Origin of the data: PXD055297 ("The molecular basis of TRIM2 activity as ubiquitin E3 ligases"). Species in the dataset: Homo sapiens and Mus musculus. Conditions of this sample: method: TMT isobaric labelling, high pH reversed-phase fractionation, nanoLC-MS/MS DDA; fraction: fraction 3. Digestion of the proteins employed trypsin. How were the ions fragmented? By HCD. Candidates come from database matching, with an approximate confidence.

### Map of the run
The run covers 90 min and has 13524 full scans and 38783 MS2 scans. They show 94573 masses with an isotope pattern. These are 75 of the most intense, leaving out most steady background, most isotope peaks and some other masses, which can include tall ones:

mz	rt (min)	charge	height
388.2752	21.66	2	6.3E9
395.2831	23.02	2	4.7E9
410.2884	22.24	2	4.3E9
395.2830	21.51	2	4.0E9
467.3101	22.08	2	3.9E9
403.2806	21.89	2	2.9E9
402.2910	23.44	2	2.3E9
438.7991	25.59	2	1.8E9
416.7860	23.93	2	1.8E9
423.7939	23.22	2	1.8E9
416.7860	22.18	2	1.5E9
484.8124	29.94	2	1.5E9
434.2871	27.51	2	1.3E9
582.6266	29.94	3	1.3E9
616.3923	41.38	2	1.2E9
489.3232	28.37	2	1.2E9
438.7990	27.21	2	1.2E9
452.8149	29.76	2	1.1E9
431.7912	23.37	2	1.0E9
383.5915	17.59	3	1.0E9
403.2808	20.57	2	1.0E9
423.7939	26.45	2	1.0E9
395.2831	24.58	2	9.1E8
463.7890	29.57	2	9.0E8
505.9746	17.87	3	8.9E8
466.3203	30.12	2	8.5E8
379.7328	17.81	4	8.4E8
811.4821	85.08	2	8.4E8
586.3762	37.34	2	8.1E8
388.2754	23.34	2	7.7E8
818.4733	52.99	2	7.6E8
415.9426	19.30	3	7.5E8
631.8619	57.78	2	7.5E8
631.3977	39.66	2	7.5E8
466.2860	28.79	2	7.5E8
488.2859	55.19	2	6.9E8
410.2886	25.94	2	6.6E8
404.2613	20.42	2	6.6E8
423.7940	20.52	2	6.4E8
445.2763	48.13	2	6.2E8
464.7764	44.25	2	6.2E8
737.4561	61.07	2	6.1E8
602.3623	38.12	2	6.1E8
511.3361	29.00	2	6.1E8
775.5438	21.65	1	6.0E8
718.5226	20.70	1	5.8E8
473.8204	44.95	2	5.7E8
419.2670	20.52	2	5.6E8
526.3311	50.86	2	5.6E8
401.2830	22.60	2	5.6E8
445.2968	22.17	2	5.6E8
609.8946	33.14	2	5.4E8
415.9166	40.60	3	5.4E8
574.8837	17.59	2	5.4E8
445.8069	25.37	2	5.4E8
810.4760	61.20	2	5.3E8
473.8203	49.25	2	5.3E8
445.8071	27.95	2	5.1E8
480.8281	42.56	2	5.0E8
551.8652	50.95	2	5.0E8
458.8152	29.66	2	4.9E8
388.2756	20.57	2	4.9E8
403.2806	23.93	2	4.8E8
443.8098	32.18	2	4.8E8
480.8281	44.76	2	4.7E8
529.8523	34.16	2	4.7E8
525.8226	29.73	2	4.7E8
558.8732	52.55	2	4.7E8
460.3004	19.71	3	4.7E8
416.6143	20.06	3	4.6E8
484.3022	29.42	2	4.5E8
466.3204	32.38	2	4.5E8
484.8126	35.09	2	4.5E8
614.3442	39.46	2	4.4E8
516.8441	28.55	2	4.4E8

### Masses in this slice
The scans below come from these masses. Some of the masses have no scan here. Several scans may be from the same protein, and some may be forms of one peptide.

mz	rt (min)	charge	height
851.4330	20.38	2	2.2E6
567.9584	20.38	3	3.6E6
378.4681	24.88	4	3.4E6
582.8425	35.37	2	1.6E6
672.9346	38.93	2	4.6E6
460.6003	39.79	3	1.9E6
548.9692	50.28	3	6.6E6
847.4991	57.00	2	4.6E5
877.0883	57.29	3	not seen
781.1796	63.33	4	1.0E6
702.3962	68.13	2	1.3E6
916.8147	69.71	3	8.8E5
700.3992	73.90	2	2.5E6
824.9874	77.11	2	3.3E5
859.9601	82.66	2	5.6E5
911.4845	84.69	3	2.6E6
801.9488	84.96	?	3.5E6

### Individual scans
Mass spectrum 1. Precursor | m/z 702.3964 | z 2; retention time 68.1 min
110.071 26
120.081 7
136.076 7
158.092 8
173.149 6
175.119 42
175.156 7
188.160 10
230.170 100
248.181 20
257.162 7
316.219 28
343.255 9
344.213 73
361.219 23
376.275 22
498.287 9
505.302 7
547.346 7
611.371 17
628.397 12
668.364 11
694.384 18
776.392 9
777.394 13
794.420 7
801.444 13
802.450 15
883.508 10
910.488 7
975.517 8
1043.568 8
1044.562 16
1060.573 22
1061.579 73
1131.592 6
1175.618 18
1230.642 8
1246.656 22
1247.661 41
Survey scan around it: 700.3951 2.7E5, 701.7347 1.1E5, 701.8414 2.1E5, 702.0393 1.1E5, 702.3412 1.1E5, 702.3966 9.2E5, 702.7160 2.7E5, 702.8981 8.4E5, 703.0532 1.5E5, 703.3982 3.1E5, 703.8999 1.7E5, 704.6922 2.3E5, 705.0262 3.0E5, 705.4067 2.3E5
Peptide matches:
1) [+229.1629]-NPGLW[+3.9949]LESVR (prob. 0.90)
What each peak is: 158.092 = y1-17 | 175.119 = y1 | 230.170 = whole tag | 257.162 = y2-17 | 316.219 = a1 | 344.213 = b1 | 361.219 = y3 | 498.287 = b3 | 611.371 = b4 | 776.392 = y6-17 | 801.444 = b5 | 1043.568 = b7 | 1060.573 = y9

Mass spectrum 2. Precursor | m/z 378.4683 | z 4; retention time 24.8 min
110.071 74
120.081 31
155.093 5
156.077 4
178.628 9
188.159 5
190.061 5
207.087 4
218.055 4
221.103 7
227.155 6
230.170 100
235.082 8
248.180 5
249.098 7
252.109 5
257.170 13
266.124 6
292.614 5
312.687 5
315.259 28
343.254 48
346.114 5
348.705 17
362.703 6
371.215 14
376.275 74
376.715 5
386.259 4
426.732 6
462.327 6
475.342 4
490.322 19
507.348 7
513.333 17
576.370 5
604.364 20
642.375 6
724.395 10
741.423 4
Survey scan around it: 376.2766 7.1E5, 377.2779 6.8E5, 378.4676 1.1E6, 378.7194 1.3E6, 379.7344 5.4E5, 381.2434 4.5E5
Peptide matches:
1) [+229.1629]-LFNHQEHK[+229.1629] (prob. 0.99)
What each peak is: 110.071 = imm(H) | 120.081 = imm(F) | 230.170 = whole tag | 252.109 = int. NH | 257.170 = y2(2+) | 266.124 = int. HQ | 312.687 = y3-18(2+) | 315.259 = a1 | 343.254 = b1 | 362.703 = b4-17(2+) | 371.215 = b4(2+) | 376.275 = y1 | 376.715 = y4-18(2+) | 426.732 = b5-17(2+) | 462.327 = a2 | 490.322 = b2 | 513.333 = y2 | 576.370 = a3 | 604.364 = b3 | 642.375 = y3 | 724.395 = b4-17 | 741.423 = b4

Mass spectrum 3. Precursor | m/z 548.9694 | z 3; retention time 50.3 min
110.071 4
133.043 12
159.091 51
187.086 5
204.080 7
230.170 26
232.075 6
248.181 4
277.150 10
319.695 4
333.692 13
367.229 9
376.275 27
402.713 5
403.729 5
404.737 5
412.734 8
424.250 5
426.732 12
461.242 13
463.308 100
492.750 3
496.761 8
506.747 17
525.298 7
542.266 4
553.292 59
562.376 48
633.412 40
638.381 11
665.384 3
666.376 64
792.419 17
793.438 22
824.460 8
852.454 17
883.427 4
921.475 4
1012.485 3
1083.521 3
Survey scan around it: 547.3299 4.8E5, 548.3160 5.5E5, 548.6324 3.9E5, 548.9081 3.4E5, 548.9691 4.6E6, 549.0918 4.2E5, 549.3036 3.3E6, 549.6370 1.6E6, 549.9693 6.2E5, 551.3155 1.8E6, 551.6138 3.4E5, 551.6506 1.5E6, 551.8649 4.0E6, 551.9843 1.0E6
Peptide matches:
1) [+229.1629]-HGELWC[+57.0215]AVSK[+229.1629] (prob. 0.99)
What each peak is: 110.071 = imm(H) | 133.043 = imm(C(cam)) | 159.091 = imm(W) | 204.080 = int. C[+57.0215]A-28 | 230.170 = whole tag | 232.075 = int. C[+57.0215]A | 277.150 = b3(2+) | 333.692 = b4(2+) | 367.229 = b1 | 376.275 = y1 | 424.250 = b2 | 426.732 = b5(2+) | 463.308 = y2 | 506.747 = b6(2+) | 525.298 = a3 | 542.266 = b7(2+) | 553.292 = b3 | 562.376 = y3 | 633.412 = y4 | 638.381 = a4 | 666.376 = b4 | 793.438 = y5 | 824.460 = a5 | 852.454 = b5 | 1012.485 = b6 | 1083.521 = b7

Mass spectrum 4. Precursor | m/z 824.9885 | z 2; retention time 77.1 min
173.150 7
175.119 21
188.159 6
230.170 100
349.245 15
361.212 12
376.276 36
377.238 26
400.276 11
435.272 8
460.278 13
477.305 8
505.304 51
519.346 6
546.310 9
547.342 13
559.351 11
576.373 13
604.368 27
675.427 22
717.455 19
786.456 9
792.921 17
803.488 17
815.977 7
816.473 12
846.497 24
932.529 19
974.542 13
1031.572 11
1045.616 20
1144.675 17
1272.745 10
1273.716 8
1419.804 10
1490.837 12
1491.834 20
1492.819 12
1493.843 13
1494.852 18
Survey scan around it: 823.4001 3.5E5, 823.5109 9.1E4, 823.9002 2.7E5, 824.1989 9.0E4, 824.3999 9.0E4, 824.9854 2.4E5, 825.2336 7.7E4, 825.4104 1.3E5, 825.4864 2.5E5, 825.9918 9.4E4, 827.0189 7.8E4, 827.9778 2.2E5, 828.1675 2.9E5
Peptide matches:
1) [+229.1629]-FQVLEQGLEK[+229.1629] (prob. 0.99)
What each peak is: 230.170 = whole tag | 349.245 = a1 | 376.276 = y1 | 377.238 = b1 | 477.305 = a2 | 505.304 = b2 | 576.373 = a3 | 604.368 = b3 | 675.427 = y4 | 717.455 = b4 | 786.456 = y5-17 | 803.488 = y5 | 815.977 = parent-18(2+) | 816.473 = parent-17(2+) | 846.497 = b5 | 932.529 = y6 | 1031.572 = b7 | 1045.616 = y7 | 1144.675 = b8 | 1272.745 = y9 | 1273.716 = b9

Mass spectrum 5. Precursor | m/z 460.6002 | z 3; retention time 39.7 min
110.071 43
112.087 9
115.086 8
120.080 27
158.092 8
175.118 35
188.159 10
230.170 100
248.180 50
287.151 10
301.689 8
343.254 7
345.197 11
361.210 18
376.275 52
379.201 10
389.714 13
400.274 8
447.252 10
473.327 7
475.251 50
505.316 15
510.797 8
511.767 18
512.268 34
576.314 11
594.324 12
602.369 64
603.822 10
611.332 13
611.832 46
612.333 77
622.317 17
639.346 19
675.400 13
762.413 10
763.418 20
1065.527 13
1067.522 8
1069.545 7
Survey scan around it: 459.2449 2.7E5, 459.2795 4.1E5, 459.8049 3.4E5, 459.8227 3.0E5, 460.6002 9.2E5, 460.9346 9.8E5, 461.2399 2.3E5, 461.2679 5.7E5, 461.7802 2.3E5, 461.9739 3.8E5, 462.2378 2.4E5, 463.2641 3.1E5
Peptide matches:
1) [+229.1629]-MNFRPEK[+229.1629] (prob. 0.98)
What each peak is: 112.087 = imm(R-17) | 120.080 = imm(F) | 230.170 = whole tag | 301.689 = y3(2+) | 361.210 = b1 | 376.275 = y1 | 389.714 = b4(2+) | 475.251 = b2 | 505.316 = y2 | 594.324 = a3 | 602.369 = y3 | 622.317 = b3

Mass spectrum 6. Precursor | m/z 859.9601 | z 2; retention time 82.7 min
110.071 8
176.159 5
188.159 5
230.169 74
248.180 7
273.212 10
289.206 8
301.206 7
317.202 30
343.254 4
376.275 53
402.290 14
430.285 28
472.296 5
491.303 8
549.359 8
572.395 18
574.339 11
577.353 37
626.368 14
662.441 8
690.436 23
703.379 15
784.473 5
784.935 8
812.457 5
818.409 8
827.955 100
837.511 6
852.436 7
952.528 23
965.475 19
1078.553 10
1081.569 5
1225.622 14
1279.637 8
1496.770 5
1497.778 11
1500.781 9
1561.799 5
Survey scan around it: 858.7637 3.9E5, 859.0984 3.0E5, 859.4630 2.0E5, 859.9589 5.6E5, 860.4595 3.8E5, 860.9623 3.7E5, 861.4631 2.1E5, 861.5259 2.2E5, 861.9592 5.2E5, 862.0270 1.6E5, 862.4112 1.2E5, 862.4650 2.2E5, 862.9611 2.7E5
Peptide matches:
1) [+229.1629]-SIFIFDEM[+15.9949]DK[+229.1629] (prob. 0.85)
2) [+229.1629]-SLFLFDEM[+15.9949]DK[+229.1629] (prob. 0.15)
The sequence fits with Ile and with Leu.
What each peak is (first sequence): 230.169 = whole tag | 289.206 = a1 | 317.202 = b1 | 376.275 = y1 | 402.290 = a2 | 430.285 = b2 | 491.303 = y2 | 549.359 = a3 | 574.339 = y3-64 | 577.353 = b3 | 662.441 = a4 | 690.436 = b4 | 703.379 = y4-64 | 818.409 = y5-64 | 827.955 = parent-64(2+) | 837.511 = b5 | 952.528 = b6 | 965.475 = y6-64 | 1078.553 = y7-64 | 1081.569 = b7 | 1225.622 = y8-64 | 1279.637 = b9-64

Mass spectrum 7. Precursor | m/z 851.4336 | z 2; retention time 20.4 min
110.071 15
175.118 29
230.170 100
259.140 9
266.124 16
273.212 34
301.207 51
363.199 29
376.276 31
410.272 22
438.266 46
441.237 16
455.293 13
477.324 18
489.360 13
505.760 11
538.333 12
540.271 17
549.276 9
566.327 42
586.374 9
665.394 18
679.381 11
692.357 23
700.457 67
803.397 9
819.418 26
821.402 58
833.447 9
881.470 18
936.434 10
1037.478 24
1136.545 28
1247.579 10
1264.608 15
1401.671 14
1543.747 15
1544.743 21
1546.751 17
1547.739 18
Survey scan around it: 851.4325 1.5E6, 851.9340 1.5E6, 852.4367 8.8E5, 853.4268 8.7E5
Peptide matches:
1) [+229.1629]-AHQVTDESLESTR (prob. 0.99)
What each peak is: 110.071 = imm(H) | 175.118 = y1 | 230.170 = whole tag | 259.140 = y2-17 | 266.124 = int. HQ | 273.212 = a1 | 301.207 = b1 | 363.199 = y3 | 410.272 = a2 | 438.266 = b2 | 441.237 = b6(2+) | 505.760 = b7(2+) | 538.333 = a3 | 540.271 = b8-18(2+) | 549.276 = b8(2+) | 566.327 = b3 | 665.394 = b4 | 692.357 = y6 | 803.397 = y7-18 | 821.402 = y7 | 881.470 = b6 | 936.434 = y8 | 1037.478 = y9 | 1136.545 = y10 | 1247.579 = y11-17 | 1264.608 = y11 | 1401.671 = y12

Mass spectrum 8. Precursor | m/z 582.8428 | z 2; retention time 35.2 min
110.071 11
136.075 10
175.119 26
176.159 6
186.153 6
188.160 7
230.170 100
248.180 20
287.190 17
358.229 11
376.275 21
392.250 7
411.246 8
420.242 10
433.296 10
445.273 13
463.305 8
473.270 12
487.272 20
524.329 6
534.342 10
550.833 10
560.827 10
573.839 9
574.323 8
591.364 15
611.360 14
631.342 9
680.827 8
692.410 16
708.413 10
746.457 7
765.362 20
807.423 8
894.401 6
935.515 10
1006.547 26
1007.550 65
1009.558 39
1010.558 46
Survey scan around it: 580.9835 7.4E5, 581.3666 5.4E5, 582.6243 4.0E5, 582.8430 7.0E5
Peptide matches:
1) [+229.1629]-GWTGTGK[+229.1629] (prob. 0.99)
What each peak is: 230.170 = whole tag | 287.190 = b1 | 376.275 = y1 | 433.296 = y2 | 445.273 = a2 | 473.270 = b2 | 534.342 = y3 | 573.839 = parent-18(2+) | 574.323 = b3 | 591.364 = y4 | 631.342 = b4 | 692.410 = y5

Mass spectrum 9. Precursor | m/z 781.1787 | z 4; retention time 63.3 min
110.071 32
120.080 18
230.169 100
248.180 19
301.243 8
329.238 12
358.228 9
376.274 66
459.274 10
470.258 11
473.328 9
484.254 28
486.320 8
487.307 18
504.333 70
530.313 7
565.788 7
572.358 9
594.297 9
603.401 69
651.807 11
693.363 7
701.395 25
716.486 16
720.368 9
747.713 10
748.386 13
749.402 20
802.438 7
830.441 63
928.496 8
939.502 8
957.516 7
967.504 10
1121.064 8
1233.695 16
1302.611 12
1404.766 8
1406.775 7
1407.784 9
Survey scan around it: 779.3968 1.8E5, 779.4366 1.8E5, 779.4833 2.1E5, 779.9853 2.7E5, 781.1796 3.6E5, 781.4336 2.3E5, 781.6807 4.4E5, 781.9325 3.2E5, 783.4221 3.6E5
Peptide matches:
1) [+229.1629]-QTLEEHYGDK[+229.1629]PVGMGGTFIVQK[+229.1629] (prob. 0.99)
What each peak is: 110.071 = imm(H) | 120.080 = imm(F) | 230.169 = whole tag | 358.228 = b1 | 376.274 = y1 | 459.274 = b2 | 484.254 = b6(2+) | 486.320 = y2-18 | 487.307 = y2-17 | 504.333 = y2 | 530.313 = int. GDK[+229.1629] | 565.788 = b7(2+) | 572.358 = b3 | 594.297 = b8(2+) | 603.401 = y3 | 651.807 = b9(2+) | 701.395 = b4 | 716.486 = y4 | 830.441 = b5 | 928.496 = b12(2+) | 939.502 = a6 | 967.504 = b6 | 1121.064 = b17-18(2+) | 1302.611 = b9

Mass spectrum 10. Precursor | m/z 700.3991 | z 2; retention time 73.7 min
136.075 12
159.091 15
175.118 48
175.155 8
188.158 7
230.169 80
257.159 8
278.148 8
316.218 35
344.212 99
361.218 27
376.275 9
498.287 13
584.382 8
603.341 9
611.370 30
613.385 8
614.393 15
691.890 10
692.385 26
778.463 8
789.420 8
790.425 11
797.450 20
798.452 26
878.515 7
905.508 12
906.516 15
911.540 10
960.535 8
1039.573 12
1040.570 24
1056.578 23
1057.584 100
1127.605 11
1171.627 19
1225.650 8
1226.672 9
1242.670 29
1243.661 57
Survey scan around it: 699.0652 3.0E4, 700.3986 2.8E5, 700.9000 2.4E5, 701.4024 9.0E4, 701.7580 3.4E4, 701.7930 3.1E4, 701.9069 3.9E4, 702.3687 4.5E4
Compared with scan 1, this peptide measures about 3.99 Da lighter. Recurring here: scan 1's b1, b3, b4, y1 and y3. Shifted by that mass: scan 1's b5 to 797.450, b7 to 1039.573, y9 to 1056.578.
Peptide matches:
1) [+229.1629]-NPGLWLESVR (prob. 0.99)
What each peak is: 159.091 = imm(W) | 175.118 = y1 | 230.169 = whole tag | 257.159 = y2-17 | 316.218 = a1 | 344.212 = b1 | 361.218 = y3 | 498.287 = b3 | 603.341 = y5 | 611.370 = b4 | 691.890 = parent-17(2+) | 789.420 = y6 | 797.450 = b5 | 1039.573 = b7 | 1056.578 = y9

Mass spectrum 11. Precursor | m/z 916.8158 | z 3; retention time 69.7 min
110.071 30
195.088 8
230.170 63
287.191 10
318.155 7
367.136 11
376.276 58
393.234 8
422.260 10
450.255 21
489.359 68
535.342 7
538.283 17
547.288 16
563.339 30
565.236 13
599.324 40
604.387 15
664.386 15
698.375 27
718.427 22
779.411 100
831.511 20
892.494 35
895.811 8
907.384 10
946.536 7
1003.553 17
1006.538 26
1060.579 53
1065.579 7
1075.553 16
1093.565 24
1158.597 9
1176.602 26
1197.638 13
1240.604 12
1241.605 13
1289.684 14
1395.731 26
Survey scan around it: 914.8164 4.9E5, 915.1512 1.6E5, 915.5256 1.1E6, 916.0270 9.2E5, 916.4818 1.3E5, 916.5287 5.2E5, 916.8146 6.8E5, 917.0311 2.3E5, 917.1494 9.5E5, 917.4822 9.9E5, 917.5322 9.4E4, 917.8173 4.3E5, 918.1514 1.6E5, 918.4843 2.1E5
Peptide matches:
1) [+229.1629]-GYLTDLNSM[+15.9949]IPTHGGDINDIK[+229.1629] (prob. 0.99)
What each peak is: 110.071 = imm(H) | 195.088 = int. HG | 230.170 = whole tag | 287.191 = b1 | 367.136 = int. HGGD | 376.276 = y1 | 422.260 = a2 | 450.255 = b2 | 489.359 = y2 | 535.342 = a3 | 563.339 = b3 | 565.236 = int. PTHGGD | 599.324 = y9(2+) | 604.387 = y3 | 664.386 = b4 | 698.375 = y11(2+) | 718.427 = y4 | 779.411 = b5 | 831.511 = y5 | 892.494 = b6 | 946.536 = y6 | 1003.553 = y7 | 1006.538 = b7 | 1060.579 = y8 | 1065.579 = a8 | 1075.553 = b8-18 | 1093.565 = b8 | 1176.602 = b9-64 | 1197.638 = y9 | 1240.604 = b9 | 1241.605 = b9 iso1 | 1289.684 = b10-64 | 1395.731 = y11

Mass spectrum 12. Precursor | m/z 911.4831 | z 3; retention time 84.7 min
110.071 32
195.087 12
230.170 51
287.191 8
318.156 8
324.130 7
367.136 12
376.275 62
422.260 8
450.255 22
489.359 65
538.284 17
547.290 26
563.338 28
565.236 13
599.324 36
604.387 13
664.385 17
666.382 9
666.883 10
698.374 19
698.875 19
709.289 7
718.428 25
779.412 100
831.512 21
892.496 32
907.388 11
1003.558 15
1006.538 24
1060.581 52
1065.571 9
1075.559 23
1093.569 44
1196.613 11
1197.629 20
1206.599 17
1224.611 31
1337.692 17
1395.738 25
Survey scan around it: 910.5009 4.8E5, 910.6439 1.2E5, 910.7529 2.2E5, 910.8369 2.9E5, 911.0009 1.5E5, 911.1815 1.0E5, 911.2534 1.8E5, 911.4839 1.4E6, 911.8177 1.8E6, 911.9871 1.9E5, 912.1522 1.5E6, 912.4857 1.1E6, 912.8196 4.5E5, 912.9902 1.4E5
Against scan 11, the neutral mass is about 16.00 Da lighter. Shared peaks include that scan's y4, y5, y7, y8, y9, y9(2+), y11 and y11(2+). Shifted by that mass: scan 11's b9 to 1224.611.
Peptide matches:
1) [+229.1629]-GYLTDLNSMIPTHGGDINDIK[+229.1629] (prob. 0.99)
What each peak is: 110.071 = imm(H) | 195.087 = int. HG | 230.170 = whole tag | 287.191 = b1 | 367.136 = int. HGGD | 376.275 = y1 | 422.260 = a2 | 450.255 = b2 | 489.359 = y2 | 563.338 = b3 | 565.236 = int. PTHGGD | 599.324 = y9(2+) | 604.387 = y3 | 664.385 = b4 | 698.374 = y11(2+) | 698.875 = y11(2+) iso1 | 718.428 = y4 | 779.412 = b5 | 831.512 = y5 | 892.496 = b6 | 1003.558 = y7 | 1006.538 = b7 | 1060.581 = y8 | 1065.571 = a8 | 1075.559 = b8-18 | 1093.569 = b8 | 1196.613 = a9 | 1197.629 = y9 | 1206.599 = b9-18 | 1224.611 = b9 | 1337.692 = b10 | 1395.738 = y11

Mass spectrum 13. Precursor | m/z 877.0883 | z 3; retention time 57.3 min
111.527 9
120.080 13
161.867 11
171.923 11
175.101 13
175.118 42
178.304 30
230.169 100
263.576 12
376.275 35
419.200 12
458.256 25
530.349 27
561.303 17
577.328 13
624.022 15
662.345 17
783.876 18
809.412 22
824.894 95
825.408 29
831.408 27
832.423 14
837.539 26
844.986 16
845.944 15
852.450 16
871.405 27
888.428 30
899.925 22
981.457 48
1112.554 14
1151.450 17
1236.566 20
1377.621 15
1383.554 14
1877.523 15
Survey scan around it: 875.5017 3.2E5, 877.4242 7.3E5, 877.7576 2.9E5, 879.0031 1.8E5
Peptide matches: unassigned

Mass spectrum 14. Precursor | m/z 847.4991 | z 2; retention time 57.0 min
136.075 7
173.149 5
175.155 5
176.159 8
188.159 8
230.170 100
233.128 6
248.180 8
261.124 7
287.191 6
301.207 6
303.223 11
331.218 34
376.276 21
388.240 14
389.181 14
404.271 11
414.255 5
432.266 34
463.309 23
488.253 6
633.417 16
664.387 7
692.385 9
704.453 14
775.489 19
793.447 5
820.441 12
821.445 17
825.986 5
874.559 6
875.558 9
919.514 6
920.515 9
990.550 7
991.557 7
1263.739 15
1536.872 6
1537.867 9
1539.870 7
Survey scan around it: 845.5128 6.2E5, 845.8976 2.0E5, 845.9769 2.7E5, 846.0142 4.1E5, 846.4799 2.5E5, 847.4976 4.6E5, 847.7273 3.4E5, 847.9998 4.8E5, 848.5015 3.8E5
Peptide matches:
1) [+229.1629]-TTPYQVAAGISK[+229.1629] (prob. 0.99)
What each peak is: 136.075 = imm(Y) | 230.170 = whole tag | 233.128 = int. PY-28 | 261.124 = int. PY | 303.223 = a1 | 331.218 = b1 | 376.276 = y1 | 389.181 = int. PYQ | 404.271 = a2 | 414.255 = b2-18 | 432.266 = b2 | 463.309 = y2 | 488.253 = int. PYQV | 633.417 = y4 | 664.387 = a4 | 692.385 = b4 | 704.453 = y5 | 775.489 = y6 | 820.441 = b5 | 874.559 = y7 | 919.514 = b6 | 990.550 = b7 | 991.557 = b7 iso1

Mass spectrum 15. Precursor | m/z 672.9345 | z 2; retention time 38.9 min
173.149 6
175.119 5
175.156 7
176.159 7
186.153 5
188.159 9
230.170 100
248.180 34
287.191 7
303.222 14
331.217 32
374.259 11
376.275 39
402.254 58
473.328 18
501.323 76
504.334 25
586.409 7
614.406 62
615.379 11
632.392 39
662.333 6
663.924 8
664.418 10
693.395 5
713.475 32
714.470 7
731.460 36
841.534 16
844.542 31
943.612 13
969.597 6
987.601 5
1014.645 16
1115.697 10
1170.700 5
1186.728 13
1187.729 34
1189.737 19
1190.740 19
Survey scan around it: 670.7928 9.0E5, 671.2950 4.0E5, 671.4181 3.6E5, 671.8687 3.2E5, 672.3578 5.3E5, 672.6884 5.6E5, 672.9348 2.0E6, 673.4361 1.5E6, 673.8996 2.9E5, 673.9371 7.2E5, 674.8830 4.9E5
Peptide matches:
1) [+229.1629]-TAVIVQQK[+229.1629] (prob. 0.99)
What each peak is: 230.170 = whole tag | 303.222 = a1 | 331.217 = b1 | 374.259 = a2 | 376.275 = y1 | 402.254 = b2 | 473.328 = a3 | 501.323 = b3 | 504.334 = y2 | 586.409 = a4 | 614.406 = b4 | 632.392 = y3 | 663.924 = parent-18(2+) | 664.418 = parent-17(2+) | 713.475 = b5 | 731.460 = y4 | 841.534 = b6 | 844.542 = y5 | 943.612 = y6 | 969.597 = b7 | 1014.645 = y7

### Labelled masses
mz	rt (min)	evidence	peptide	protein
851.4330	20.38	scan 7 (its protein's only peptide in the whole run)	[+229.1629]-AHQVTDESLESTR	Snap23 (rests on one peptide)
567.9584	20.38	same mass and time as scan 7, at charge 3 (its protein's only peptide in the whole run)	[+229.1629]-AHQVTDESLESTR	Snap23 (rests on one peptide)
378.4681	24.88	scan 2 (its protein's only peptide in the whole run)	[+229.1629]-LFNHQEHK[+229.1629]	Arl5a (rests on one peptide)
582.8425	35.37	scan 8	[+229.1629]-GWTGTGK[+229.1629]	Tor1a (or a close relative)
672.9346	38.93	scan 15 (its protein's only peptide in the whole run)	[+229.1629]-TAVIVQQK[+229.1629]	Camta1 (rests on one peptide)
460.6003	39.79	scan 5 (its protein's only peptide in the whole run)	[+229.1629]-MNFRPEK[+229.1629]	Prepl (rests on one peptide)
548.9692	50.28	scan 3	[+229.1629]-HGELWC[+57.0215]AVSK[+229.1629]	Prpf6
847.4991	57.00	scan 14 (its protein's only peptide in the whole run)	[+229.1629]-TTPYQVAAGISK[+229.1629]	Tars3 (rests on one peptide)
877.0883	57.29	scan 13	unassigned	-
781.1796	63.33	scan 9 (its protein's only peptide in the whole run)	[+229.1629]-QTLEEHYGDK[+229.1629]PVGMGGTFIVQK[+229.1629]	Ester hydrolase C11orf54 homolog (Q91V76) (rests on one peptide)
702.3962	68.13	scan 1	[+229.1629]-NPGLW[+3.9949]LESVR	Prpf6
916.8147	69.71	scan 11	[+229.1629]-GYLTDLNSM[+15.9949]IPTHGGDINDIK[+229.1629]	Prpf6
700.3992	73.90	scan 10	[+229.1629]-NPGLWLESVR	Prpf6
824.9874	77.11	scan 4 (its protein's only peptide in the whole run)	[+229.1629]-FQVLEQGLEK[+229.1629]	Olfml1 (rests on one peptide)
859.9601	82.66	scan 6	[+229.1629]-SIFIFDEM[+15.9949]DK[+229.1629]	Tor1a (or a close relative)
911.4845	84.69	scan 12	[+229.1629]-GYLTDLNSMIPTHGGDINDIK[+229.1629]	Prpf6
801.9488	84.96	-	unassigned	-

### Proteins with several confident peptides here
- Scans 1, 3, 10, 11 and 12: 3 peptides of Pre-mRNA-processing factor 6 (Prpf6, Q91YR7). These scans cover residues 272-292, 776-785 and 908-917 of its 941 residues.
- Scans 6 and 8: 2 peptides of Torsin-1A (Tor1a, Q9ER39). These scans cover residues 103-109 and 166-175 of its 333 residues. Each could also come from a close relative.